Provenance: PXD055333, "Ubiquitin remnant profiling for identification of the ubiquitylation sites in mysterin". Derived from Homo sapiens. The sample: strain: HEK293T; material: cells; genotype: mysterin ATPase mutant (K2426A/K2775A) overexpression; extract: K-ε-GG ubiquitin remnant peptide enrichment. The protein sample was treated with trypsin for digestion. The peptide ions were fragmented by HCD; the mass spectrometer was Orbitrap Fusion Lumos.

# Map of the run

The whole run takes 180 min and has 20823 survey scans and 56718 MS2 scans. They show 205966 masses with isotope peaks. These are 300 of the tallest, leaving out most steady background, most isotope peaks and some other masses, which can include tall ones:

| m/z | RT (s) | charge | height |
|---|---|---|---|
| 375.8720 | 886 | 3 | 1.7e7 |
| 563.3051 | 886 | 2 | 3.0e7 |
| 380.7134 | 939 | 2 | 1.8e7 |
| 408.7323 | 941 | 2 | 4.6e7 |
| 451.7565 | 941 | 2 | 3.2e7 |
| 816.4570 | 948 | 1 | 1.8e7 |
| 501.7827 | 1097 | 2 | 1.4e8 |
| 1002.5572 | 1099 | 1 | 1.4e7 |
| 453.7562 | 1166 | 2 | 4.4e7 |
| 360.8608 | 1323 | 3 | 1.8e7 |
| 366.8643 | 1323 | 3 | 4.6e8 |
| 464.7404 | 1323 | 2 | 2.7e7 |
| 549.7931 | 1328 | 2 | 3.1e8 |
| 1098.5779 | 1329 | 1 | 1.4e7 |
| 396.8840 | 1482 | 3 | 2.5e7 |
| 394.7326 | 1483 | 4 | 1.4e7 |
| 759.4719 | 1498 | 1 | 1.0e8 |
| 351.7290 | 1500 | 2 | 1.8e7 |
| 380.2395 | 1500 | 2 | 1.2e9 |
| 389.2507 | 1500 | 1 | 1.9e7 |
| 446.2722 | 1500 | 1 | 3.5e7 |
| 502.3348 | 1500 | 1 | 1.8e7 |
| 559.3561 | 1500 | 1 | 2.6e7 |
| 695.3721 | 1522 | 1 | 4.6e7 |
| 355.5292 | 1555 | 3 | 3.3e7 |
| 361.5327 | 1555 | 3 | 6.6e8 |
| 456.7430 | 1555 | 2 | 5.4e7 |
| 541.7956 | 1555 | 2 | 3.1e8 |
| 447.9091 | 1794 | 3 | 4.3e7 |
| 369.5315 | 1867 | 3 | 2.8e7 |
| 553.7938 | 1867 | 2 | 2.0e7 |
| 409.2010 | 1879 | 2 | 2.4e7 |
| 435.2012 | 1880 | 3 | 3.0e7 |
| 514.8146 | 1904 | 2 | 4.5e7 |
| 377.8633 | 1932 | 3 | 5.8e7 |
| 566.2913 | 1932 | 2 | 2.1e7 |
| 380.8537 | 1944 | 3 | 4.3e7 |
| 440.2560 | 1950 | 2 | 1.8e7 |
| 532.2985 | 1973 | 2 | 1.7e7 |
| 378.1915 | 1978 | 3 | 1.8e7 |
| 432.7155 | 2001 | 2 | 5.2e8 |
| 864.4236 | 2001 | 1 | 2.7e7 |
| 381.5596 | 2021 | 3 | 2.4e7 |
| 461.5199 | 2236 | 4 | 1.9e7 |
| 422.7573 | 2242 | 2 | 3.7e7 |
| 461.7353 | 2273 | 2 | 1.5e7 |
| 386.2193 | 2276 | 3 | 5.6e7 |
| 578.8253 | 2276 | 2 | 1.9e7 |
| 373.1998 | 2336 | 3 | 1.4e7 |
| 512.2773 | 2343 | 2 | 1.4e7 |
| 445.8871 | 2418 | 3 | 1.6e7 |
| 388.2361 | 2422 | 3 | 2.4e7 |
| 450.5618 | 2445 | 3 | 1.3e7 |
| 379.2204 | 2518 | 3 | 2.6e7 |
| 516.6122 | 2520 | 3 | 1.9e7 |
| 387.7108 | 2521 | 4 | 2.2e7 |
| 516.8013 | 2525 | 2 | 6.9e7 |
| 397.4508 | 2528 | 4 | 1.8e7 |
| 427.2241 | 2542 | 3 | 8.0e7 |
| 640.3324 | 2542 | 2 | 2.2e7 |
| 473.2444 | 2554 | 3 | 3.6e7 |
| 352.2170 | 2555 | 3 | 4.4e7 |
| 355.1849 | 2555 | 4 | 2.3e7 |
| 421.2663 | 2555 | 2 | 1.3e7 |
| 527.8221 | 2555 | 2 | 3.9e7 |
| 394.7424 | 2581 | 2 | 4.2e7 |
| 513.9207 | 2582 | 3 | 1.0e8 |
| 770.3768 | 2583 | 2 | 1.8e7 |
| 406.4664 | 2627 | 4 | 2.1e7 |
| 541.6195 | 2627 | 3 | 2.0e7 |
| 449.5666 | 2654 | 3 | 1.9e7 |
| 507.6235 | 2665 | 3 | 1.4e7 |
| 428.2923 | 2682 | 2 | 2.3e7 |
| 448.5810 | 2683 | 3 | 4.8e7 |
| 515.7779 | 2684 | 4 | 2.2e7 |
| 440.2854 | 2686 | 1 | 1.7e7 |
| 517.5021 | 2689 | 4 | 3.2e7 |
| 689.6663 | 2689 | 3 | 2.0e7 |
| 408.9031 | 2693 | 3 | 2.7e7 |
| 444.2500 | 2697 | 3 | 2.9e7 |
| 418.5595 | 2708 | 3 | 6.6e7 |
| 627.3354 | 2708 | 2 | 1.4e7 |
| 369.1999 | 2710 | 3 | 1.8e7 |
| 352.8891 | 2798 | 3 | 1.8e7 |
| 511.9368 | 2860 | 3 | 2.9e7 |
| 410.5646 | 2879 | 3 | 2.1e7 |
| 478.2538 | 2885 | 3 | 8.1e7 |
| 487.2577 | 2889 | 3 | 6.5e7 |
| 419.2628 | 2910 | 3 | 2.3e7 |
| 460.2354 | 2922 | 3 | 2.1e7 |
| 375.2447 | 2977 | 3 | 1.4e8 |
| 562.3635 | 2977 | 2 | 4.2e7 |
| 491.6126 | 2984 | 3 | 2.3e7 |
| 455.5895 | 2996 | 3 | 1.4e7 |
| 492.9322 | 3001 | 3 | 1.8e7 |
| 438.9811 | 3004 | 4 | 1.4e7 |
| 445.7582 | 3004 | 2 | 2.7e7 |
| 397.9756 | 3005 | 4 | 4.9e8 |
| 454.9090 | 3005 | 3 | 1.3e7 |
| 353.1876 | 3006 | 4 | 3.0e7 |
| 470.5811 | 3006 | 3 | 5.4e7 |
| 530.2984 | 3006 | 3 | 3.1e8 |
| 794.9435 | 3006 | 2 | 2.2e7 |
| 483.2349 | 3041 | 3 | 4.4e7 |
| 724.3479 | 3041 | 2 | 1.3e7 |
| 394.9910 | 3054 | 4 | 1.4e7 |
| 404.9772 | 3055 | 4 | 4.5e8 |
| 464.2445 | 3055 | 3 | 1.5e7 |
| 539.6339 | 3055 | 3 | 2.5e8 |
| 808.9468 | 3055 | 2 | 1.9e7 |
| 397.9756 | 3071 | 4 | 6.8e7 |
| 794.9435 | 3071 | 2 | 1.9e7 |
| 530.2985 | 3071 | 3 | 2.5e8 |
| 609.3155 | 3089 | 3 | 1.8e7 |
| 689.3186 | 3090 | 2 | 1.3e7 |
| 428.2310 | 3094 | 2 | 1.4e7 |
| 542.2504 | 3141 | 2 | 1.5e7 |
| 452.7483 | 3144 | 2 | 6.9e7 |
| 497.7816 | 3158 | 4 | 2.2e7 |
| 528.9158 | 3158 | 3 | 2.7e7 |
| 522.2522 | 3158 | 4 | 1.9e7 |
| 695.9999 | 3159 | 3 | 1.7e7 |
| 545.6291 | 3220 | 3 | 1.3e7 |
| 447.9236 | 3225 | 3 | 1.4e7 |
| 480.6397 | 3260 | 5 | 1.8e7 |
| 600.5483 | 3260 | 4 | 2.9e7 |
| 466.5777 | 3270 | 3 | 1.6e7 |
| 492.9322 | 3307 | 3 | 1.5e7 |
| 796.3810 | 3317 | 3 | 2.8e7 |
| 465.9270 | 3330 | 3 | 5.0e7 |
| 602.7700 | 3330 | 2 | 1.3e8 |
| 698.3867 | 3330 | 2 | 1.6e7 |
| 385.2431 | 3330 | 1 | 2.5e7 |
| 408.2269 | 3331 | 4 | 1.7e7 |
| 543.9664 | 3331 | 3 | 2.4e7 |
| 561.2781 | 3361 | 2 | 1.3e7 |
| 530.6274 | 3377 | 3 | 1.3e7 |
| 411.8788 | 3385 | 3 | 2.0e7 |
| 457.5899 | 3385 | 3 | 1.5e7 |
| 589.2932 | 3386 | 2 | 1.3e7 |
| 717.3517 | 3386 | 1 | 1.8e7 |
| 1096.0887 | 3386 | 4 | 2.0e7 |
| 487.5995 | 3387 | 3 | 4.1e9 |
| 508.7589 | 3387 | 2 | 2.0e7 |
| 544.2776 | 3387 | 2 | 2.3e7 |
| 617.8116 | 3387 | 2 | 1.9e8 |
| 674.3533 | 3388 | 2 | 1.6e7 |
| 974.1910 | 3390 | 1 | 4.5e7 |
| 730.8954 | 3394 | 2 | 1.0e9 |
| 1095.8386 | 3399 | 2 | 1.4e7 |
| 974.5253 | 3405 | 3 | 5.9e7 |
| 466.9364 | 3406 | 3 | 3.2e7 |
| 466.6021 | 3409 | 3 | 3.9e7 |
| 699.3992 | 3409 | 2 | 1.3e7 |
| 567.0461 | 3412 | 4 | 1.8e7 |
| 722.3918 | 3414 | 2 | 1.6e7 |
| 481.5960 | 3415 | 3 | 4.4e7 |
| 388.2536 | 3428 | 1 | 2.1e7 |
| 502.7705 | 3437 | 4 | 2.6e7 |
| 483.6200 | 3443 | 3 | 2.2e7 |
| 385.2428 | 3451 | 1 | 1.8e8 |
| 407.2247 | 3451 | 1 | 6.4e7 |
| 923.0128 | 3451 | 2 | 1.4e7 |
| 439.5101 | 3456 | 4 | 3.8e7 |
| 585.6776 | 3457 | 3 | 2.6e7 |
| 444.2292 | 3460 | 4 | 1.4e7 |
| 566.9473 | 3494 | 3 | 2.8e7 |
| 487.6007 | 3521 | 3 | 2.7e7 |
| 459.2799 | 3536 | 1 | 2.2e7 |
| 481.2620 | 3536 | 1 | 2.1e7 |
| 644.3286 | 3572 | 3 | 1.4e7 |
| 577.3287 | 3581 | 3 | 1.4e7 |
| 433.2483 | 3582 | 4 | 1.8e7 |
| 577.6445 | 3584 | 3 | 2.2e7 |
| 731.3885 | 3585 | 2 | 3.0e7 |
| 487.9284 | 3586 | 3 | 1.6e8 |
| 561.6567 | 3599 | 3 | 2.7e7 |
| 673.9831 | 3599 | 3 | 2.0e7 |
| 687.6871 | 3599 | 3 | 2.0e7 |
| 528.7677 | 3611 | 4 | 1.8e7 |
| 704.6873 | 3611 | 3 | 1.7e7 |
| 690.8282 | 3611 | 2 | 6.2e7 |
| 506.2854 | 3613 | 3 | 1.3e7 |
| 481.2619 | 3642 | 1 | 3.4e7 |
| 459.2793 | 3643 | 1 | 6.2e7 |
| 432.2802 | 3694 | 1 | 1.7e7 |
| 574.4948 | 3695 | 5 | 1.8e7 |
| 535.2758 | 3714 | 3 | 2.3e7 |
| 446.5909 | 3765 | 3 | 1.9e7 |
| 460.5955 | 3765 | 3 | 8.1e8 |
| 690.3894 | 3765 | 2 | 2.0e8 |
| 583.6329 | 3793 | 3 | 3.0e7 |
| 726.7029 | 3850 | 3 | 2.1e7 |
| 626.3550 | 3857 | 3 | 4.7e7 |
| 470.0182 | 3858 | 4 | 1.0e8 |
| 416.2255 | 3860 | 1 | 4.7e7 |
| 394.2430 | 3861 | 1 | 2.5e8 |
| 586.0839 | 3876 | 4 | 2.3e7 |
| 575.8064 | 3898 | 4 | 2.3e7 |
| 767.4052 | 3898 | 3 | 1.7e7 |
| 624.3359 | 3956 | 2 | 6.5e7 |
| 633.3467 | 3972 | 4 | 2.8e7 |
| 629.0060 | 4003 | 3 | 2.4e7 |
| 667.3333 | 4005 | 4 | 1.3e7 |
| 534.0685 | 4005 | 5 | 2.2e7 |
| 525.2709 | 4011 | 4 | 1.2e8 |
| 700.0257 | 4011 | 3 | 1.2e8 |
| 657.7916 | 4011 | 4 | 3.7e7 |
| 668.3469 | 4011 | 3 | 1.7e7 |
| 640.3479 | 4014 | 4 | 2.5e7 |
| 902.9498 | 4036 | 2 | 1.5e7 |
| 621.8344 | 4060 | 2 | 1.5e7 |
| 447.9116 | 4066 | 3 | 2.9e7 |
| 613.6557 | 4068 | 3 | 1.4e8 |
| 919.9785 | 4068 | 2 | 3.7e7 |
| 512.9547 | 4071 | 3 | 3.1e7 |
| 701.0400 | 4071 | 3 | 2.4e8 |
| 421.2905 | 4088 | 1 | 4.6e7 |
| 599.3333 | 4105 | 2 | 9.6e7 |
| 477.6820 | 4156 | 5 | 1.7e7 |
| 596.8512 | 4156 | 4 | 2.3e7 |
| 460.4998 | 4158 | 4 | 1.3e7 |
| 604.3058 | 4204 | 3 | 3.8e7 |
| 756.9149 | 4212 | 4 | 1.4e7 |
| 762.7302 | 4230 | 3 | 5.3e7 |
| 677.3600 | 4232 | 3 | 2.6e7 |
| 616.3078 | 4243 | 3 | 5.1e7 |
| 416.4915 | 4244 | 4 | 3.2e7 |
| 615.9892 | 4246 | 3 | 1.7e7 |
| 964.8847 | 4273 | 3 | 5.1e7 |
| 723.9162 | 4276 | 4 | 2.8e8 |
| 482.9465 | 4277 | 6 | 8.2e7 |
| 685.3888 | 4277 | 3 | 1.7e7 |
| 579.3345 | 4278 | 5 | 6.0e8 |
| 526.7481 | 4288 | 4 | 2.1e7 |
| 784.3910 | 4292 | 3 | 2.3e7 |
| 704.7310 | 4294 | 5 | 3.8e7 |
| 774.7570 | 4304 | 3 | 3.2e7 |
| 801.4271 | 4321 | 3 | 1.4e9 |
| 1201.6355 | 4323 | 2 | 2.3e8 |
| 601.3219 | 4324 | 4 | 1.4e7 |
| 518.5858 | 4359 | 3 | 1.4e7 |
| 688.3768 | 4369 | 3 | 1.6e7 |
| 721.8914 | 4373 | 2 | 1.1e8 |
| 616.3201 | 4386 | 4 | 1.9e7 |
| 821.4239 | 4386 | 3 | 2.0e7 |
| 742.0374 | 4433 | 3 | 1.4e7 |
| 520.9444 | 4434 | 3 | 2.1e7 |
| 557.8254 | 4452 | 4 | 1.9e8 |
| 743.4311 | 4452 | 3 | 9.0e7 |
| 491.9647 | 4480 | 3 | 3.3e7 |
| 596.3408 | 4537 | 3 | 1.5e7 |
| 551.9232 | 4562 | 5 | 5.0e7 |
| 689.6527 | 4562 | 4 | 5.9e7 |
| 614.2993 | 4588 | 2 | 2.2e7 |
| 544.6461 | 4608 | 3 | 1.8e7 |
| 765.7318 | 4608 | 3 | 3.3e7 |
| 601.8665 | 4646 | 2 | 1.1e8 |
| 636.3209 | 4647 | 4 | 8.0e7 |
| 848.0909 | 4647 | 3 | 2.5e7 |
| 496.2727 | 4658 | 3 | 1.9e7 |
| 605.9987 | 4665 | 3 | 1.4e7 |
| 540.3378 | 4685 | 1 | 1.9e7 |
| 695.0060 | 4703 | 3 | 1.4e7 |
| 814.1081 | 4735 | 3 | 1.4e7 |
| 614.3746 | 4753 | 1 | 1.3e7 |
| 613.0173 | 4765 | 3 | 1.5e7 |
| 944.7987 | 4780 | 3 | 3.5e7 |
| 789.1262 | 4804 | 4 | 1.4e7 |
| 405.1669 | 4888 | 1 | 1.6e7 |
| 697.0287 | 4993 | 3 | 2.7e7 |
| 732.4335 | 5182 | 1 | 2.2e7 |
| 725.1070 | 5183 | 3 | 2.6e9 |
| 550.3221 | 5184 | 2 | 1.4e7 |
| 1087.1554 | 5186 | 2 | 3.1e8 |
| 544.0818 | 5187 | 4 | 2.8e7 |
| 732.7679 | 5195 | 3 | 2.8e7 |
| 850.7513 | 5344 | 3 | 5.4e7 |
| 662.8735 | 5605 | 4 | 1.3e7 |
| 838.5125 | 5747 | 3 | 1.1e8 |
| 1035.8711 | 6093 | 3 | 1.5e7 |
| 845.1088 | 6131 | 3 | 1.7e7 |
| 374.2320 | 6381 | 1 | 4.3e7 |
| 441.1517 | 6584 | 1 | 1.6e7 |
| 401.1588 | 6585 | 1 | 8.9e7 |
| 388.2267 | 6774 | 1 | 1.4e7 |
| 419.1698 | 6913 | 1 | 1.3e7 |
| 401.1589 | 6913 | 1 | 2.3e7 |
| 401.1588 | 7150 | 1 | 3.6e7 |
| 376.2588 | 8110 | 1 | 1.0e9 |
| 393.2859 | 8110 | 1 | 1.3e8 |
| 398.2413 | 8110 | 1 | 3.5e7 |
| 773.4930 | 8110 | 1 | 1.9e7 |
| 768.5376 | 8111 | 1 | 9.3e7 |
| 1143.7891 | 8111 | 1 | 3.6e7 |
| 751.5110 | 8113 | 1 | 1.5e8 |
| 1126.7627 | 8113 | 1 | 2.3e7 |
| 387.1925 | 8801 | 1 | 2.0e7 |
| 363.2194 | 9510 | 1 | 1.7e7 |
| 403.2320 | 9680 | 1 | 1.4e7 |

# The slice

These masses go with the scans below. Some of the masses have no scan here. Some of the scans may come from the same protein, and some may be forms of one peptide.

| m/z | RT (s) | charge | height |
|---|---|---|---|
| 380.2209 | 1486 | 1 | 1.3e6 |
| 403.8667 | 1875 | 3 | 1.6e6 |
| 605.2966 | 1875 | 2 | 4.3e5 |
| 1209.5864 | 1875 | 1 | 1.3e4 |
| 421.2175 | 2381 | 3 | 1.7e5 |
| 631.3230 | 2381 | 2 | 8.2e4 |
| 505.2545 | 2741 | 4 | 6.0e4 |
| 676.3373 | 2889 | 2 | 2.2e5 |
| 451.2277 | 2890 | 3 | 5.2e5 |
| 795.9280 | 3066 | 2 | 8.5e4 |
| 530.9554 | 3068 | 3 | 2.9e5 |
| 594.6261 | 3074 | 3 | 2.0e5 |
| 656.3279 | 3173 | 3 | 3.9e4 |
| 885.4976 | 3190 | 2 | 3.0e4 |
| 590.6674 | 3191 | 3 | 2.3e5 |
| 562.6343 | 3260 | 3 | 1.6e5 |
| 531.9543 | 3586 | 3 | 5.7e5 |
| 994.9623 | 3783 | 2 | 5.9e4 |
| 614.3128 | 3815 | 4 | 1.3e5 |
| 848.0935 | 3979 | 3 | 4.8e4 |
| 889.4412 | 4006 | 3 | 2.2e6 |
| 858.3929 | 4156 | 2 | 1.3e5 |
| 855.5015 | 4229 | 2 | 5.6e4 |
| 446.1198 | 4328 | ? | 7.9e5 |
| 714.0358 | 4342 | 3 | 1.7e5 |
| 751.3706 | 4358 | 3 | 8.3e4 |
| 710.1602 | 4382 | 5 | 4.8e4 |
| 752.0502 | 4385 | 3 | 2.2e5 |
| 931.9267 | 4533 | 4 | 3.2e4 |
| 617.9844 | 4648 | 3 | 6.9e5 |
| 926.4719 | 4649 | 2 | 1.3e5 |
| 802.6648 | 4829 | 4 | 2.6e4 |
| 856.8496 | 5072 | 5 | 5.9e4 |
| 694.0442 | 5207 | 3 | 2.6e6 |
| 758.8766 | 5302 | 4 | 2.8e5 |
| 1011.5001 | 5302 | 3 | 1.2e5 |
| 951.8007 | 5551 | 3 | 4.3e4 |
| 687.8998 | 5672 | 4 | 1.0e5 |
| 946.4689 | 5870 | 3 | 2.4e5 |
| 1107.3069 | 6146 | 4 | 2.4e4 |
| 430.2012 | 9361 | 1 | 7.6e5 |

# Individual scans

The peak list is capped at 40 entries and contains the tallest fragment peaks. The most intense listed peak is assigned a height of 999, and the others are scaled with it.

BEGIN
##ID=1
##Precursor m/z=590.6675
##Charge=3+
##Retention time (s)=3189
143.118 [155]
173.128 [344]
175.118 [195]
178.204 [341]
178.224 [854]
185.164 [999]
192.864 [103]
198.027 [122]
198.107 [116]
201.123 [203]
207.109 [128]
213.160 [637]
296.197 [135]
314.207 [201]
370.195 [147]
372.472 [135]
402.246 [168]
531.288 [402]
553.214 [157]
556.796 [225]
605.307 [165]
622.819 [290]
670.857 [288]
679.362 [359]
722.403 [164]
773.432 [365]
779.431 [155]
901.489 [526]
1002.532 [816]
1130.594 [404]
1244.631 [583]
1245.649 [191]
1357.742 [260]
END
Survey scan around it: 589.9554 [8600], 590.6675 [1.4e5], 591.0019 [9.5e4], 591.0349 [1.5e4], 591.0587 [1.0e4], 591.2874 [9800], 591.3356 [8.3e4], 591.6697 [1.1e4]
Ions assigned: 185.164 is a2, 1002.532 is y7, 213.160 is b2, 1244.631 is y9, 901.489 is y6, 1130.594 is y8, 531.288 is y4, 773.432 is y5, 679.362 is y10++, 173.128 is int. TV-CO, 622.819 is y9++, 670.857 is y10-NH3++, 556.796 is y8-H2O++, 201.123 is int. TV, 314.207 is b3, 175.118 is y1, 402.246 is y3, 779.431 is y12++, 296.197 is b3-H2O
Peptide call: VLTVINQTQK[GG]ENLR
Posterior probability: 99%

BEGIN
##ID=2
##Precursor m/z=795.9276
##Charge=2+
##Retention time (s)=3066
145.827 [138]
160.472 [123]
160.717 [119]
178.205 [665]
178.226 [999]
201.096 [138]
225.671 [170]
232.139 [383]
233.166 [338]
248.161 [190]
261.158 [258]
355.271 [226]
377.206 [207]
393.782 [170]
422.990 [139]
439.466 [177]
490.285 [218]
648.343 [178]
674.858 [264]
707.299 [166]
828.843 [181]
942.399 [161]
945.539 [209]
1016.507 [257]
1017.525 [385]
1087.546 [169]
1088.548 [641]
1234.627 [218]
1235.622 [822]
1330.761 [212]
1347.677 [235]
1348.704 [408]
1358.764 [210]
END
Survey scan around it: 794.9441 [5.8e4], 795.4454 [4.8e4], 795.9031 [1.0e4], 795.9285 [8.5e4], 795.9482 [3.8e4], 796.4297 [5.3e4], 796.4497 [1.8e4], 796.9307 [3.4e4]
Ions assigned: 233.166 is a2, 261.158 is b2, 490.285 is y4, 945.539 is y7, 377.206 is y3, 248.161 is y2
Peptide call: FLEQQNK[GG]VLETK
Posterior probability: 90%

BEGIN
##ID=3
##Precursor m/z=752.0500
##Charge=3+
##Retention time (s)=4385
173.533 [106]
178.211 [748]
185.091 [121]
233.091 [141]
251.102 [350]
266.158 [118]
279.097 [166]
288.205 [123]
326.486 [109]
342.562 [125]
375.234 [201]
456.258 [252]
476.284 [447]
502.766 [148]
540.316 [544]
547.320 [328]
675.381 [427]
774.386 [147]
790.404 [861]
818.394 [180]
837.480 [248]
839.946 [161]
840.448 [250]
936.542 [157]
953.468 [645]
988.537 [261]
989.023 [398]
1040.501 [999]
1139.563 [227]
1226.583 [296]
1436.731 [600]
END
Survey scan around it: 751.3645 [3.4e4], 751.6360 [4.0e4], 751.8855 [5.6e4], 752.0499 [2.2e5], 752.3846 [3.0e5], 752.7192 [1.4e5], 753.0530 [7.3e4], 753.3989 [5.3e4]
Ions assigned: 1040.501 is y9, 790.404 is y7, 953.468 is y8, 1436.731 is y13, 540.316 is int. PSLK[GG], 476.284 is y4, 675.381 is y6, 251.102 is a2, 547.320 is y5, 1226.583 is y11, 988.537 is y17++, 840.448 is y14++ iso1, 1139.563 is y10, 375.234 is y3, 818.394 is b6, 279.097 is b2, 839.946 is y14++, 288.205 is y2, 185.091 is int. PS
Peptide call: YDPSLK[GG]PLSVSYDQATSLR
Posterior probability: 99%

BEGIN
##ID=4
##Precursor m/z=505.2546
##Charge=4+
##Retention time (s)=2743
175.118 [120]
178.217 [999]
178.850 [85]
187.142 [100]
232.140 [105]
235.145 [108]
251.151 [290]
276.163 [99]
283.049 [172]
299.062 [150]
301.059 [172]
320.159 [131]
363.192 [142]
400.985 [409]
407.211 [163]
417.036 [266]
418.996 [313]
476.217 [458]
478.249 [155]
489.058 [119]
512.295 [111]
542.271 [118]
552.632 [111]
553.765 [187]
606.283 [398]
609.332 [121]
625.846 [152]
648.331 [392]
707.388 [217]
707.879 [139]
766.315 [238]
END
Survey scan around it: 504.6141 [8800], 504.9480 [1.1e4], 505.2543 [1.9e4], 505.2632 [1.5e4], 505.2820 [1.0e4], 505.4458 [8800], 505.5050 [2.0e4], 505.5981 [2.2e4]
Ions assigned: 251.151 is b2, 553.765 is y8++, 407.211 is y3, 478.249 is y4, 175.118 is y1, 542.271 is b4, 276.163 is y2
Peptide call: HLYQIEKPC[Carbamidomethyl]K[GG]EAMTR
Posterior probability: 85%
Other candidates: HLYQIEK[GG]PC[Carbamidomethyl]KEAMTR, probability 15%

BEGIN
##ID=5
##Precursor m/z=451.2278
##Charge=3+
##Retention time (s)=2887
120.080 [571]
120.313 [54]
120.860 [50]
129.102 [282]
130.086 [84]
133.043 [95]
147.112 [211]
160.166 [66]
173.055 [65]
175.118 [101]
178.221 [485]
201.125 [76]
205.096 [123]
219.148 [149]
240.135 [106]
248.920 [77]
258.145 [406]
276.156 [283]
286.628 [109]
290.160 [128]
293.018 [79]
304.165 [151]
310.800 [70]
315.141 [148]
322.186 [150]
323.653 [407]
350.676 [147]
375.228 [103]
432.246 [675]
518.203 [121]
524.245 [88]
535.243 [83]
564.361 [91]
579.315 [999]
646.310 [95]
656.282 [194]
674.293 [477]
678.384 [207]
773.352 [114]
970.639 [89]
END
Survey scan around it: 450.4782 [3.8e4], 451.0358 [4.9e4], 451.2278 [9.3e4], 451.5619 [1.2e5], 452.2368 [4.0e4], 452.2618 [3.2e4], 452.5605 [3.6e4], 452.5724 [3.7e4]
Ions assigned: 579.315 is y5, 432.246 is y4, 120.080 is Imm-F, 674.293 is b5, 258.145 is y2-H2O, 276.156 is y2, 129.102 is y1-H2O, 147.112 is y1, 678.384 is y6, 656.282 is b5-H2O, 304.165 is int. VFG, 290.160 is y5++, 205.096 is int. FG, 518.203 is b3, 375.228 is y3, 133.043 is a1, 130.086 is y1-NH3, 173.055 is int. DG
Peptide call: C[Carbamidomethyl]K[GG]DGVVFGVEK
Posterior probability: 99%

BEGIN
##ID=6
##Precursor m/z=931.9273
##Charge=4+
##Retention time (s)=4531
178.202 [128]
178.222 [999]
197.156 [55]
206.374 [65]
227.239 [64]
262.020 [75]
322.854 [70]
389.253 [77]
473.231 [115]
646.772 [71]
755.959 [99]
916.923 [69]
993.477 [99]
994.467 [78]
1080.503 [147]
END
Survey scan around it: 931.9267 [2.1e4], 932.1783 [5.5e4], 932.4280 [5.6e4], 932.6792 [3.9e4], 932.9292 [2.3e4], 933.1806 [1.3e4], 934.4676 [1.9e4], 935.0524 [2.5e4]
Ions assigned: 1080.503 is y8, 473.231 is b4, 993.477 is y7, 389.253 is y2
Peptide call: LTEELQTVEN[Deamidated]GYHDNPTLEVMETSSEMQEK[GG]K
Posterior probability: 45%
Other candidates: LTEELQTVENGYHDN[Deamidated]PTLEVMETSSEMQEK[GG]K, probability 10%

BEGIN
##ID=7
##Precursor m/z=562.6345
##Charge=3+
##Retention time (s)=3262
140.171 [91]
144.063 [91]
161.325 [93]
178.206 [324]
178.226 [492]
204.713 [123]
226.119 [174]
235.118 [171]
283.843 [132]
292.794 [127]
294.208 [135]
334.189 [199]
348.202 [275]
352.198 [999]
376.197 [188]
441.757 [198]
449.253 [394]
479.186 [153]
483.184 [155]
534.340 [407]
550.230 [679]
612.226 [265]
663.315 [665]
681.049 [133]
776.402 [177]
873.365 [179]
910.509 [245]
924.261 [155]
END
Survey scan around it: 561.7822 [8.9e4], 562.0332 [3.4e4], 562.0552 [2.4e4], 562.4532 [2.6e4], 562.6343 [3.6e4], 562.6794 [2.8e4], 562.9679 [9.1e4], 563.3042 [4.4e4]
Ions assigned: 550.230 is y5, 663.315 is y6, 910.509 is b7, 776.402 is y7, 226.119 is b2-H2O, 479.186 is y4
Peptide call: DKPLK[GG]DVIIADC[Carbamidomethyl]GK
Posterior probability: 60%
Other candidates: DK[GG]PLKDVIIADC[Carbamidomethyl]GK, probability 30%

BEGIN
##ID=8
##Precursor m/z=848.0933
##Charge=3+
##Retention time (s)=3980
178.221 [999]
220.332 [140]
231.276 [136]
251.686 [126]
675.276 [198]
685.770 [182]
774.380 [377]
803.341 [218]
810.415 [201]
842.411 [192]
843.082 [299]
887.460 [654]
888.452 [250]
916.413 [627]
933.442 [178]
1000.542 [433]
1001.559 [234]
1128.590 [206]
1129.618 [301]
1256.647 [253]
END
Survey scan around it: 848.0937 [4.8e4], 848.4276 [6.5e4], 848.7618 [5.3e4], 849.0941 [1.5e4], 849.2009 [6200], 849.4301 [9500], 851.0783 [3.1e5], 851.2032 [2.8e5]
Ions assigned: 887.460 is y7, 916.413 is b7, 1000.542 is y8, 774.380 is y6, 1256.647 is y10, 803.341 is b6, 1128.590 is y9, 675.276 is b5, 842.411 is p-NH3+++, 933.442 is b14-NH3++
Peptide call: [Gln->pyro-Glu]-QRYEDQLK[GG]QQQLLNEENLR
Posterior probability: 90%

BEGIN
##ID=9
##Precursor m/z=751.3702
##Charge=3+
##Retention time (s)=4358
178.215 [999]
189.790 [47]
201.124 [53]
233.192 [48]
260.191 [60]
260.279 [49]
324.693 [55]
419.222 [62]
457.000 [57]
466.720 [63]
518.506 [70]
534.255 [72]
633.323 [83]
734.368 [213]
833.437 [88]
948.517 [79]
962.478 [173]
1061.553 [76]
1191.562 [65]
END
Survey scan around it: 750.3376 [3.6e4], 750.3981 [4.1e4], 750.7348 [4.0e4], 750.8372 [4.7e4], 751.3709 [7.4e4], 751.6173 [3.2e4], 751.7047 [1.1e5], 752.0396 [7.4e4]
Ions assigned: 734.368 is y7, 962.478 is y9, 833.437 is y8, 633.323 is y6, 1061.553 is y10, 534.255 is y5, 1191.562 is b9, 419.222 is y4
Peptide call: K[GG]NWFGPSPYVEVTVDGQSK
Posterior probability: 90%

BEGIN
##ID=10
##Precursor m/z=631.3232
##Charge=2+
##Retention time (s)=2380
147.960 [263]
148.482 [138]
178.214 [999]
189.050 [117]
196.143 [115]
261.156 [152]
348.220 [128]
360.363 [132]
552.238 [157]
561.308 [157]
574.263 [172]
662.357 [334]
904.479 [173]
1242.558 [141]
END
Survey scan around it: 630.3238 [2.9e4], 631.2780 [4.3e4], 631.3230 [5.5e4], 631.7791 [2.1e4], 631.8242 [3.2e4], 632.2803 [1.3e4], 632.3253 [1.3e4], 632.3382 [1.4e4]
Ions assigned: 662.357 is y5, 904.479 is y7, 561.308 is y4
Peptide call: IDEELTGK[GG]SR
Posterior probability: 90%

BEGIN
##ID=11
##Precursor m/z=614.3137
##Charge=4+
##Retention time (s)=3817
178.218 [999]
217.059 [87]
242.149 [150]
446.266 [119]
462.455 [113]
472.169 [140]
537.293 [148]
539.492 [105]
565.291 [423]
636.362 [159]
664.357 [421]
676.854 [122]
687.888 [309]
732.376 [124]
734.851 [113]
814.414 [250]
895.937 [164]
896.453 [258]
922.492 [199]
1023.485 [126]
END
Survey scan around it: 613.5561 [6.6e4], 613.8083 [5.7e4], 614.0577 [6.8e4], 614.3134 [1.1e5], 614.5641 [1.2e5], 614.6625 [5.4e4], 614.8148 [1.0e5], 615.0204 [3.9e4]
Ions assigned: 565.291 is b5, 664.357 is b6, 814.414 is y14++, 895.937 is y15++, 636.362 is a6, 242.149 is int. AAV, 537.293 is a5, 732.376 is y13-NH3++, 676.854 is y12++, 734.851 is b12++
Peptide call: RGFGFVYFQNHDAADK[GG]AAVVK
Posterior probability: 60%
Other candidates: RGFGFVYFQNHDAADKAAVVK[GG], probability 30%

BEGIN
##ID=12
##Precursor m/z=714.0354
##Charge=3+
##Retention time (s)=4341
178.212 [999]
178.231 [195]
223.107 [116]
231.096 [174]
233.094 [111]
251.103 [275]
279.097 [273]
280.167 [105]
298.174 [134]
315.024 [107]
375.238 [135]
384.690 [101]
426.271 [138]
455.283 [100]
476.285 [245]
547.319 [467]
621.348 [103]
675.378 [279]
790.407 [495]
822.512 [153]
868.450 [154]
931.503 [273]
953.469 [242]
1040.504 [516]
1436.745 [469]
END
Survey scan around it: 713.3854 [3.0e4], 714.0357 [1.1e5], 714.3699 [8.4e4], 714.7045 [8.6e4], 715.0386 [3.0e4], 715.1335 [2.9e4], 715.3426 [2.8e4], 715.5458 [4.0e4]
Compared with scan 3, this peptide measures about 114.04 Da lighter. Recurring here: that scan's y3, y4, y5, y6, y7, y8, y9 and y13. Shifted by that mass, divided by the ion's charge: that scan's y17++ to 931.503.
Ions assigned: 1040.504 is y9, 790.407 is y7, 1436.745 is y13, 547.319 is y5, 675.378 is y6, 251.103 is a2, 279.097 is b2, 931.503 is y17++, 476.285 is y4, 953.469 is y8, 426.271 is int. PSLK, 375.238 is y3, 298.174 is int. PSL, 280.167 is int. PSL-H2O
Peptide call: YDPSLKPLSVSYDQATSLR
Posterior probability: 99%

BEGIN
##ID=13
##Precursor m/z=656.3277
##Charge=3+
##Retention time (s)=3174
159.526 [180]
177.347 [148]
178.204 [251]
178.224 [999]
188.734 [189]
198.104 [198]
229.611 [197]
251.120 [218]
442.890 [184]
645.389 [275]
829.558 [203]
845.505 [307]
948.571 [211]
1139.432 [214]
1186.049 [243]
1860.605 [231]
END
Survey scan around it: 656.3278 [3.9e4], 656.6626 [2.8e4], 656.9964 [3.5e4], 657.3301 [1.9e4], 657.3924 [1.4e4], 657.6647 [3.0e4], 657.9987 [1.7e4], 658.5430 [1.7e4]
Ions assigned: 845.505 is y8, 645.389 is y6
Peptide call: GGVGK[GG]TTC[Carbamidomethyl]SC[Carbamidomethyl]SLAVQLSK
Posterior probability: 60%

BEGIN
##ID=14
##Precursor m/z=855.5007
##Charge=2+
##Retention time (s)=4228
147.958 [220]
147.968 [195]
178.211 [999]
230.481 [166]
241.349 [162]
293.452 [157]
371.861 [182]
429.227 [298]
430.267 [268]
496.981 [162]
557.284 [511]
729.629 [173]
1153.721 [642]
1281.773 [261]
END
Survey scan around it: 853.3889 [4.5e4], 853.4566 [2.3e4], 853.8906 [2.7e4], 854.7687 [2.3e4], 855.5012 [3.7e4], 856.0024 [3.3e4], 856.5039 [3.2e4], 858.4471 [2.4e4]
Ions assigned: 1153.721 is y11, 557.284 is b3, 429.227 is b2, 430.267 is y4, 1281.773 is y12
Peptide call: WK[GG]QPLTVIVTPVSK
Posterior probability: 60%

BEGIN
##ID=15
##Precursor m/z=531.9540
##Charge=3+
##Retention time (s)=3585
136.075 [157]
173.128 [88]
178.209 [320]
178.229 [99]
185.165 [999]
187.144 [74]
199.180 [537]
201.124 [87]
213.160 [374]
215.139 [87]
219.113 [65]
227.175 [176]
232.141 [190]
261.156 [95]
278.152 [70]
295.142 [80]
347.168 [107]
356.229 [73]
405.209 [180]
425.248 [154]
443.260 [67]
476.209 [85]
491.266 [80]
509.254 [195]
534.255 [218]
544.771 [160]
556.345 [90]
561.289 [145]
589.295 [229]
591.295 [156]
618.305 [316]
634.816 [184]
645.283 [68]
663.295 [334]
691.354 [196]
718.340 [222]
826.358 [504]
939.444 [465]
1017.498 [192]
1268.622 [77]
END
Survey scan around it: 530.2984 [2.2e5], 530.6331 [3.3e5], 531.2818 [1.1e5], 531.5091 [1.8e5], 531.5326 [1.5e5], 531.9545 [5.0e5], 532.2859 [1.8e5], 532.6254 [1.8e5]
Ions assigned: 185.165 is a2, 826.358 is y7, 939.444 is y8, 213.160 is b2, 663.295 is y6, 534.255 is y5, 691.354 is y11++, 634.816 is y10++, 405.209 is y4, 136.075 is Imm-Y, 591.295 is y9++, 261.156 is y2, 556.345 is int. LSK[GG]L, 173.128 is int. LS-CO, 201.124 is int. LS, 1268.622 is y10, 356.229 is int. K[GG]L, 645.283 is y6-H2O, 443.260 is int. LSK[GG]
Peptide call: LVLSK[GG]LYEEGSNK
Posterior probability: 99%

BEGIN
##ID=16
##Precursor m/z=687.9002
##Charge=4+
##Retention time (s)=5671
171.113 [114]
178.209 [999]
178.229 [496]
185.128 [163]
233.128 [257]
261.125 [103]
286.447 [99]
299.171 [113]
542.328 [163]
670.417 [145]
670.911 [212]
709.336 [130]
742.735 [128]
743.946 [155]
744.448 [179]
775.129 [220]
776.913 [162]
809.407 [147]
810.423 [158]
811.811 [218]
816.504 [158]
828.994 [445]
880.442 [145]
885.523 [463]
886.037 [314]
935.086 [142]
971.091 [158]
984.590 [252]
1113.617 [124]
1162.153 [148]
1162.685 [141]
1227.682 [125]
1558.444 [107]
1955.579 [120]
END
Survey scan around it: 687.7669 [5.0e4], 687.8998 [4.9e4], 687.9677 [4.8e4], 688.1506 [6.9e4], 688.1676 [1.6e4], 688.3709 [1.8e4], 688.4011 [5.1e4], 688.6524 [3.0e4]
Ions assigned: 885.523 is y9, 828.994 is y15++, 984.590 is y10, 744.448 is y13++ iso1, 542.328 is y5, 743.946 is y13++, 809.407 is b8, 670.417 is y6, 880.442 is b9, 935.086 is y17++, 171.113 is b2, 299.171 is b3
Peptide call: AVQQPDGLAVLGIFLK[GG]VGSAKPGLQK
Posterior probability: 90%

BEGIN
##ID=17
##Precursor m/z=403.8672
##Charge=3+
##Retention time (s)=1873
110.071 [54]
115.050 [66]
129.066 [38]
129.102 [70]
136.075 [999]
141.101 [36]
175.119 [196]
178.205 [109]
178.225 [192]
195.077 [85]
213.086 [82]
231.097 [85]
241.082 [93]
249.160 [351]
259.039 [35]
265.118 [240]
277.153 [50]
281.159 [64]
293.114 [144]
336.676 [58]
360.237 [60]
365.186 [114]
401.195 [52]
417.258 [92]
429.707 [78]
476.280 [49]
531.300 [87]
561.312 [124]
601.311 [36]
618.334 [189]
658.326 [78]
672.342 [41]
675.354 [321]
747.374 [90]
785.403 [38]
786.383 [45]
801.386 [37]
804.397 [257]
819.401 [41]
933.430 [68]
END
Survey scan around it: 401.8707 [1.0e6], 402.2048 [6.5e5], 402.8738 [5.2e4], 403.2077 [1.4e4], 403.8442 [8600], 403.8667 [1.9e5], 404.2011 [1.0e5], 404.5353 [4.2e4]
Ions assigned: 136.075 is Imm-Y, 249.160 is a2, 675.354 is y5, 804.397 is y6, 265.118 is int. YE-CO, 175.119 is y1, 618.334 is y4, 293.114 is int. YE, 417.258 is y2, 531.300 is y3, 658.326 is y5-NH3, 933.430 is y7, 277.153 is b2, 786.383 is y6-H2O, 601.311 is y4-NH3
Peptide call: LYEEGSNK[GG]R
Posterior probability: 99%

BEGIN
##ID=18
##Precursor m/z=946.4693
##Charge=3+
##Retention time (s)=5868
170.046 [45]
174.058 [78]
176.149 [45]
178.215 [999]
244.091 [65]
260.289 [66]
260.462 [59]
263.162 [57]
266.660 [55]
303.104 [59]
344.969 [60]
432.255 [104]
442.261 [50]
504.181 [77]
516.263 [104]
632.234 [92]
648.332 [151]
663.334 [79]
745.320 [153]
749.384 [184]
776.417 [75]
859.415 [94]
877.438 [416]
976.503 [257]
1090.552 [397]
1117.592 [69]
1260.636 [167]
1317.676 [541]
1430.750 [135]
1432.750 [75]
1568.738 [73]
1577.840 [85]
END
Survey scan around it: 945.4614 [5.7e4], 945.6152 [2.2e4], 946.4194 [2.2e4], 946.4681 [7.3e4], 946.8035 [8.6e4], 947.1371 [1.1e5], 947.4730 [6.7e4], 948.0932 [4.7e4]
Ions assigned: 1317.676 is y13, 877.438 is y8, 1090.552 is y10, 976.503 is y9, 749.384 is y7, 1260.636 is y12, 745.320 is b6, 648.332 is y6, 1430.750 is y14, 516.263 is int. LC[Carbamidomethyl]K[GG], 432.255 is y4, 859.415 is y8-H2O, 632.234 is b5, 1577.840 is y15, 174.058 is b1, 504.181 is b4, 244.091 is int. EN, 303.104 is b2
Peptide call: [Acetyl]-MENSQLC[Carbamidomethyl]K[GG]LFIGGLNVQTSESGLR
Posterior probability: 99%

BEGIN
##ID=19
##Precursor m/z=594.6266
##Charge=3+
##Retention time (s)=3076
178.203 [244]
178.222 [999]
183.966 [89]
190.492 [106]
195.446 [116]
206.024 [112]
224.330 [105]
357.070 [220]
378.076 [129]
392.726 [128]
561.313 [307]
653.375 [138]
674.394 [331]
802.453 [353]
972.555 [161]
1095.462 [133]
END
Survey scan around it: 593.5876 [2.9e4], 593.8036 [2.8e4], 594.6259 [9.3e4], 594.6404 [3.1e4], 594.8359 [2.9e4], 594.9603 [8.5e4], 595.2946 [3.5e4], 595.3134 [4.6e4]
Ions assigned: 802.453 is y6, 674.394 is y5, 561.313 is y4, 972.555 is y8, 392.726 is y6-H2O++
Peptide call: TTC[Carbamidomethyl]SC[Carbamidomethyl]SLAVQLSK[GG]GR
Posterior probability: 90%

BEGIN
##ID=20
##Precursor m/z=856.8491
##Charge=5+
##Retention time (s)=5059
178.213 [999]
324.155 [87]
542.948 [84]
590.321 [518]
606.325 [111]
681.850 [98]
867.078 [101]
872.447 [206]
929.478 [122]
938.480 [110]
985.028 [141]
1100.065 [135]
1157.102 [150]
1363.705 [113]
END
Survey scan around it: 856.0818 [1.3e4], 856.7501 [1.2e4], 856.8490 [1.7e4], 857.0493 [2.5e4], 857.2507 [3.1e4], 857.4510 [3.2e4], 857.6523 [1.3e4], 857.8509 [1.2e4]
Ions assigned: 590.321 is y11++, 872.447 is y8, 985.028 is y20++, 1100.065 is b19++, 929.478 is b16-H2O++, 1363.705 is y13, 938.480 is b16++, 324.155 is int. PPE
Peptide call: FVHK[GG]EGLMVGHQPSTLPPELPSGPPGLPSPPLPEEALGTR
Posterior probability: 60%

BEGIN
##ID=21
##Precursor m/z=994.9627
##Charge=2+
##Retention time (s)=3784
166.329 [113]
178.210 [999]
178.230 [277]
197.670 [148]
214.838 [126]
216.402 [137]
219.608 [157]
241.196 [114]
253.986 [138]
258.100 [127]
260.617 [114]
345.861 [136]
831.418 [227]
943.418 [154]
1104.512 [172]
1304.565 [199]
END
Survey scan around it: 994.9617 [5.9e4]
Ions assigned: 831.418 is y8, 1304.565 is y13, 1104.512 is y11
Peptide call: [Gln->pyro-Glu]-QMLSK[GG]EADASPASAGIC[Carbamidomethyl]R
Posterior probability: 60%

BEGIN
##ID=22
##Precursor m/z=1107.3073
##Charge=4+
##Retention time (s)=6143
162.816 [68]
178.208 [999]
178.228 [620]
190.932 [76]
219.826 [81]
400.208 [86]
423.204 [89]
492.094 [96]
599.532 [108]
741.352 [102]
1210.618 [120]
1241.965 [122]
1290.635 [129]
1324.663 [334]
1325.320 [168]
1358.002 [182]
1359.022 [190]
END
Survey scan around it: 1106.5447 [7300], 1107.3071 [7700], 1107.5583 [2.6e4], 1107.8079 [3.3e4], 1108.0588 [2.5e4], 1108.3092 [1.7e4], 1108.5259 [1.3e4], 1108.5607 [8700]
Ions assigned: -
Peptide call: none found

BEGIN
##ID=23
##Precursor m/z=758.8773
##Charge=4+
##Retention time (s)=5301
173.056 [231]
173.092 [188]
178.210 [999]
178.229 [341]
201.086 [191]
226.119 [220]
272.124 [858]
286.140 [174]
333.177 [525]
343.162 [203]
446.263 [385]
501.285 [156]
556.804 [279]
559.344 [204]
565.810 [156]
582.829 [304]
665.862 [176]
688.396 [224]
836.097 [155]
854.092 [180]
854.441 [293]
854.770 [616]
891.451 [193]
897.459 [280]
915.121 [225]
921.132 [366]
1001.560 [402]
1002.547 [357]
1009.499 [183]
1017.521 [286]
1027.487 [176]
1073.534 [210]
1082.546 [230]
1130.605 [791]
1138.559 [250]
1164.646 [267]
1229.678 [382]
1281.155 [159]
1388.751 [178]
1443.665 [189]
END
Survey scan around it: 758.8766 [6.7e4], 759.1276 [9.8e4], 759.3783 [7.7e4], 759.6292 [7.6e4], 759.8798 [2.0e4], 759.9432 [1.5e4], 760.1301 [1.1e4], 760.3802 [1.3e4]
Ions assigned: 272.124 is b3, 1130.605 is y9, 854.770 is y22+++ iso1, 333.177 is y3, 1001.560 is y8, 446.263 is y4, 1229.678 is y10, 921.132 is y24+++, 854.441 is y22+++, 1017.521 is y17++, 897.459 is y23+++, 556.804 is y9-H2O++, 173.056 is b2, 688.396 is y6, 1073.534 is y18-NH3++, 559.344 is y5, 343.162 is b4, 201.086 is int. AE, 173.092 is int. AE-CO, 665.862 is y11++, 286.140 is int. DVA, 1281.155 is y22++, 565.810 is y9++, 501.285 is y8++
Peptide call: GDVAEGDLIEHFSQFGTVEK[GG]AEIIADK
Posterior probability: 99%

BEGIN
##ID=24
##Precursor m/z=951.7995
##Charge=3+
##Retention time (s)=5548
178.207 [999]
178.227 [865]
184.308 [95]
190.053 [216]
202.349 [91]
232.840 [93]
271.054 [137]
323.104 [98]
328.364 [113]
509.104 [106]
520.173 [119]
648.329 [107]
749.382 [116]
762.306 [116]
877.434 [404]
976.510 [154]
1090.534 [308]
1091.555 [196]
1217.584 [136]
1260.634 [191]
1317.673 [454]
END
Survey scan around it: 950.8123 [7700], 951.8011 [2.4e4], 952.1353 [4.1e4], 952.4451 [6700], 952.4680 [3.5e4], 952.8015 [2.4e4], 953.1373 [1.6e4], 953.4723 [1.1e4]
Relative to scan 18, the neutral mass is about 15.99 Da heavier. Recurring here: scan 18's y6, y7, y8, y9, y10, y12 and y13. Moved by the same mass: that scan's b1 to 190.053, b4 to 520.173.
Ions assigned: 1317.673 is y13, 877.434 is y8, 1090.534 is y10, 190.053 is b1, 1260.634 is y12, 976.510 is y9, 520.173 is b4, 749.382 is y7, 648.329 is y6
Peptide call: [Acetyl]-M[Oxidation]ENSQLC[Carbamidomethyl]K[GG]LFIGGLNVQTSESGLR
Posterior probability: 90%

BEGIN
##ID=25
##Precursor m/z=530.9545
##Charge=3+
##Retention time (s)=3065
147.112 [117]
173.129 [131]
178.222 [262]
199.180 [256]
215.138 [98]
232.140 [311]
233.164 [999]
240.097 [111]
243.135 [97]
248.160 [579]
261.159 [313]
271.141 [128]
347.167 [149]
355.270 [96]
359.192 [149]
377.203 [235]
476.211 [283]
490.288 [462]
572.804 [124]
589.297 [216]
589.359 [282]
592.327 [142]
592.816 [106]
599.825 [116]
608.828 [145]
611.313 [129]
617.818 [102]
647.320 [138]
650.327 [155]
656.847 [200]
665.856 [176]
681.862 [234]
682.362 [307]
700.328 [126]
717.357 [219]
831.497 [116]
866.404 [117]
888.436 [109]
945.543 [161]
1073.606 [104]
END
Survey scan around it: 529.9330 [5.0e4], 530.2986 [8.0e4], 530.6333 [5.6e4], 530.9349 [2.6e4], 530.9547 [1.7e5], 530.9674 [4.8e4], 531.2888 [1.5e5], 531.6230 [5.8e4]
The same neutral mass as scan 2, at another charge and at about the same time. Recurring here: that scan's b2, y2, y3, y4 and y7.
Ions assigned: 233.164 is a2, 248.160 is y2, 490.288 is y4, 261.159 is b2, 589.359 is y5, 377.203 is y3, 656.847 is y10-H2O++, 665.856 is y10++, 945.543 is y7, 359.192 is y3-H2O, 592.327 is y9-H2O++, 147.112 is y1, 831.497 is y6, 592.816 is y9-NH3++, 1073.606 is y8, 215.138 is int. LE-CO, 243.135 is int. LE
Peptide call: FLEQQNK[GG]VLETK
Posterior probability: 99%

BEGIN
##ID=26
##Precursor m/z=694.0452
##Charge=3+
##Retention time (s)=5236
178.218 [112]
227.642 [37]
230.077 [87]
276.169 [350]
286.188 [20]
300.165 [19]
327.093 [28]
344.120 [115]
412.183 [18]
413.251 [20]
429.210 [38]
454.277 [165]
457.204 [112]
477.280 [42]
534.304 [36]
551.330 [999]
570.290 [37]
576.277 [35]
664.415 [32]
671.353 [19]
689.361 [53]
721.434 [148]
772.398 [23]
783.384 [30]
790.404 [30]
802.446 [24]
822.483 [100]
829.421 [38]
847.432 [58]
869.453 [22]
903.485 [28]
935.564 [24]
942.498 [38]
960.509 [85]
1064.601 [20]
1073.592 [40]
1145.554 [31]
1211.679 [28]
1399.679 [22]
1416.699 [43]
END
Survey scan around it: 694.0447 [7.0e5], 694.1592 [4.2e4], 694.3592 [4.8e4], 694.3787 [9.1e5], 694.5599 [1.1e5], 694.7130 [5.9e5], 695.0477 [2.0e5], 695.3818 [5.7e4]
Ions assigned: 689.361 is b13++, 903.485 is b9-NH3, 802.446 is b15++, 671.353 is y11-NH3++
Peptide call: VAGDLHKAQQSLELIQSK[GG] with an M+1 precursor
Posterior probability: 25%

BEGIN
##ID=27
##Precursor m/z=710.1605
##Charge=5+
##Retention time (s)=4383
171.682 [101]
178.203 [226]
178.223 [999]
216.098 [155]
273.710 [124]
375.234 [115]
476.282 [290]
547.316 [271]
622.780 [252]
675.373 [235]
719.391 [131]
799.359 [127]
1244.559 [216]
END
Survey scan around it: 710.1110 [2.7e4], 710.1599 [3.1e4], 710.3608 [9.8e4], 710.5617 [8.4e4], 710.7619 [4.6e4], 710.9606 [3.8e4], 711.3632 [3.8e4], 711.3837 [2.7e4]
Ions assigned: 476.282 is y4, 547.316 is y5, 675.373 is y6, 216.098 is b2, 375.234 is y3
Peptide call: QSPVDIDTHTAK[GG]YDPSLKPLSVSYDQATSLR
Posterior probability: 30%
Other candidates: QSPVDIDTHTAKYDPSLK[GG]PLSVSYDQATSLR, probability 30%

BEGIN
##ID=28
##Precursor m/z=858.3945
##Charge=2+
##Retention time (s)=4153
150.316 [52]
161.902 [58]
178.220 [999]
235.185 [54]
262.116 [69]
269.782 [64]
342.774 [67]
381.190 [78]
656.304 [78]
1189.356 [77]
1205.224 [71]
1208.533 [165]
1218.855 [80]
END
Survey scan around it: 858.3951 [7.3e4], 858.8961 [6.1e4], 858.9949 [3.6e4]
Ions assigned: 1208.533 is y10, 656.304 is y6, 262.116 is b3
Peptide call: GFGFVYFQNHDAADK
Posterior probability: 60%

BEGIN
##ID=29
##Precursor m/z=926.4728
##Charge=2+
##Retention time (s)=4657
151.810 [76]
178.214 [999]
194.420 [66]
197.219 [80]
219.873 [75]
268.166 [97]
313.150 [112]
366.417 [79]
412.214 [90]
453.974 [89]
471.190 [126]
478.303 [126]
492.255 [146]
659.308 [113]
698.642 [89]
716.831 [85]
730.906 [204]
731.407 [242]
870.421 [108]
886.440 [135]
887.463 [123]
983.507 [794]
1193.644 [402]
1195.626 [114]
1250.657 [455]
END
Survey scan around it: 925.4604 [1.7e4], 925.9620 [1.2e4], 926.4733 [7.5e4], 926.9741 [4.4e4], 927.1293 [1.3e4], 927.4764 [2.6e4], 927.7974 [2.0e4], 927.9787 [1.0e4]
Ions assigned: 983.507 is y7, 1250.657 is y10, 1193.644 is y9, 731.407 is y12++ iso1, 730.906 is y12++, 492.255 is y7++, 886.440 is y6, 471.190 is b4-H2O, 478.303 is int. PLGPL, 659.308 is b6, 268.166 is int. PLG
Peptide call: EFDPLGPLPPGWEK[GG]R
Posterior probability: 90%

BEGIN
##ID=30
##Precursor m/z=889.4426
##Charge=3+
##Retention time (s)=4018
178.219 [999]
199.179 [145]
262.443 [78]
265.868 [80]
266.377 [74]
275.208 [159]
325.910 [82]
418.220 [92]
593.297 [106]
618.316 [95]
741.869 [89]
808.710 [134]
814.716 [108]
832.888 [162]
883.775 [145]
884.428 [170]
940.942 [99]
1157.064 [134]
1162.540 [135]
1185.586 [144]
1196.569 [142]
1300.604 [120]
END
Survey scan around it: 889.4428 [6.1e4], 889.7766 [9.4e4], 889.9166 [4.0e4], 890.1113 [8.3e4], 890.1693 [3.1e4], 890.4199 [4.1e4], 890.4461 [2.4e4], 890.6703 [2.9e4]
Ions assigned: 275.208 is y2, 199.179 is a2, 883.775 is p-NH3+++, 1185.586 is y11, 1196.569 is b21++, 1300.604 is y12, 593.297 is y11++, 940.942 is y17++, 618.316 is b10-H2O++, 741.869 is y14-H2O++
Peptide call: LIQFHFHWGSLDGQGSEHTVDKK
Posterior probability: 60%

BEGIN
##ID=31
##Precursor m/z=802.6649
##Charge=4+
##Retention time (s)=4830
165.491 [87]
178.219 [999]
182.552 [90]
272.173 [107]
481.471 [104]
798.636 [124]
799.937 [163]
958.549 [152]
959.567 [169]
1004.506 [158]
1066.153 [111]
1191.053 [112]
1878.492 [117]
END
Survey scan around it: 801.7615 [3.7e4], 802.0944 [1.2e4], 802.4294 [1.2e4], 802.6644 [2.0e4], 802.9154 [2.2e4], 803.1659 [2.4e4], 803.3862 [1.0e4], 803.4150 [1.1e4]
Ions assigned: 799.937 is y13++, 1004.506 is b9, 958.549 is y7, 272.173 is y2
Peptide call: GIYKDDIAQVDYVEPSQNTISLK[GG]MIPR
Posterior probability: 60%

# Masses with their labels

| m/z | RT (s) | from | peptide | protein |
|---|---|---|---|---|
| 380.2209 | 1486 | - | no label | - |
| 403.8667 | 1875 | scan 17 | LYEEGSNK[GG]R | PSMA3 |
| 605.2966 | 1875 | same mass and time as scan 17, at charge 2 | LYEEGSNK[GG]R | PSMA3 |
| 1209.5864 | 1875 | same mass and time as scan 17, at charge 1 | LYEEGSNK[GG]R | PSMA3 |
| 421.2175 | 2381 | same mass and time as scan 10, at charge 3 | IDEELTGK[GG]SR | NUP85 |
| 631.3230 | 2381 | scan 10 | IDEELTGK[GG]SR | NUP85 |
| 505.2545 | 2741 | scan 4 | HLYQIEKPC[Carbamidomethyl]K[GG]EAMTR (site uncertain) | PIK3C2A |
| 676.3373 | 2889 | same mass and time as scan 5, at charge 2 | C[Carbamidomethyl]K[GG]DGVVFGVEK | PSMA3 |
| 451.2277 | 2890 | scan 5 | C[Carbamidomethyl]K[GG]DGVVFGVEK | PSMA3 |
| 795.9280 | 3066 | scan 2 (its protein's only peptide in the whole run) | FLEQQNK[GG]VLETK | KRT75 (or a close relative), a contaminant (rests on one peptide) |
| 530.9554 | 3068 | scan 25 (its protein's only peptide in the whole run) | FLEQQNK[GG]VLETK | KRT75 (or a close relative), a contaminant (rests on one peptide) |
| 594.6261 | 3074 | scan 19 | TTC[Carbamidomethyl]SC[Carbamidomethyl]SLAVQLSK[GG]GR | GET3 |
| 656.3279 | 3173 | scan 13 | GGVGK[GG]TTC[Carbamidomethyl]SC[Carbamidomethyl]SLAVQLSK (uncertain) | GET3, if the peptide is right |
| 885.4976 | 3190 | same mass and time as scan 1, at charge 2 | VLTVINQTQK[GG]ENLR | RPL35 |
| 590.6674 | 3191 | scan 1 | VLTVINQTQK[GG]ENLR | RPL35 |
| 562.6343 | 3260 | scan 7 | DKPLK[GG]DVIIADC[Carbamidomethyl]GK (site uncertain) | PPIB |
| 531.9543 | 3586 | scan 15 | LVLSK[GG]LYEEGSNK | PSMA3 |
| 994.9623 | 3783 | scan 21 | [Gln->pyro-Glu]-QMLSK[GG]EADASPASAGIC[Carbamidomethyl]R (uncertain) | NUP85, if the peptide is right |
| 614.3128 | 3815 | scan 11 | RGFGFVYFQNHDAADK[GG]AAVVK (site uncertain) | HNRNPA0 |
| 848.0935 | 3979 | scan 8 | [Gln->pyro-Glu]-QRYEDQLK[GG]QQQLLNEENLR | ATAD3A (or a close relative) |
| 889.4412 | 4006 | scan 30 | LIQFHFHWGSLDGQGSEHTVDKK (uncertain) | CA2, if the peptide is right |
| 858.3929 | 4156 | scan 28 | GFGFVYFQNHDAADK (uncertain) | HNRNPA0, if the peptide is right |
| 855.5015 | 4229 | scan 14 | WK[GG]QPLTVIVTPVSK (uncertain) | ITCH, if the peptide is right |
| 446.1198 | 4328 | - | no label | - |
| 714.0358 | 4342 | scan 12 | YDPSLKPLSVSYDQATSLR | CA2 |
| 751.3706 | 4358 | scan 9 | K[GG]NWFGPSPYVEVTVDGQSK | ITCH |
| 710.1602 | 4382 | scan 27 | QSPVDIDTHTAK[GG]YDPSLKPLSVSYDQATSLR (only a guess) | CA2, if the peptide is right |
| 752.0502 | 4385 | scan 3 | YDPSLK[GG]PLSVSYDQATSLR | CA2 |
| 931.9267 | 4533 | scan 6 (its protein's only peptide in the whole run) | LTEELQTVEN[Deamidated]GYHDNPTLEVMETSSEMQEK[GG]K (only a guess) | PODXL, if the peptide is right (rests on one peptide) |
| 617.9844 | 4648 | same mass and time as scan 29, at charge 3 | EFDPLGPLPPGWEK[GG]R | ITCH |
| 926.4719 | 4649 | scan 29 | EFDPLGPLPPGWEK[GG]R | ITCH |
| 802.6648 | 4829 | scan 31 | GIYKDDIAQVDYVEPSQNTISLK[GG]MIPR (uncertain) | SUPT5H, if the peptide is right |
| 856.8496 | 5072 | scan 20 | FVHK[GG]EGLMVGHQPSTLPPELPSGPPGLPSPPLPEEALGTR (uncertain) | ARHGEF40, if the peptide is right |
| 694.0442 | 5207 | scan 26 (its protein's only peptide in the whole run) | VAGDLHKAQQSLELIQSK[GG] with an M+1 precursor (only a guess) | KTN1, if the peptide is right (rests on one peptide) |
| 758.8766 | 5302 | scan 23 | GDVAEGDLIEHFSQFGTVEK[GG]AEIIADK | HNRNPA0 |
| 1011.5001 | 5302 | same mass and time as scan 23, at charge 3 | GDVAEGDLIEHFSQFGTVEK[GG]AEIIADK | HNRNPA0 |
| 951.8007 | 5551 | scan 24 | [Acetyl]-M[Oxidation]ENSQLC[Carbamidomethyl]K[GG]LFIGGLNVQTSESGLR | HNRNPA0 |
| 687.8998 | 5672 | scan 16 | AVQQPDGLAVLGIFLK[GG]VGSAKPGLQK | CA2 |
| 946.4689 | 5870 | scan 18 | [Acetyl]-MENSQLC[Carbamidomethyl]K[GG]LFIGGLNVQTSESGLR | HNRNPA0 |
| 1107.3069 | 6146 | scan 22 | no label | - |
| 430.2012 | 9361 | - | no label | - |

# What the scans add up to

- Scans 3, 12 and 16: 2 peptides of Carbonic anhydrase 2 (CA2, P00918). These scans cover residues 40-58 and 133-158 of its 260 residues. Scans 27 and 30 may belong here too.
- Scans 5, 15 and 17: 3 peptides of Proteasome subunit alpha type-3 (PSMA3, P25788). These scans cover residues 42-66 of its 255 residues.
- Scans 9 and 29: 2 peptides of E3 ubiquitin-protein ligase Itchy homolog (ITCH, Q96J02). These scans cover residues 34-52 and 433-447 of its 903 residues. Scan 14 may belong here too.
- Scans 11, 18, 23 and 24: 3 peptides of Heterogeneous nuclear ribonucleoprotein A0 (HNRNPA0, Q13151). These scans cover residues 1-24, 107-133 and 139-159 of its 305 residues. Scan 28 may belong here too.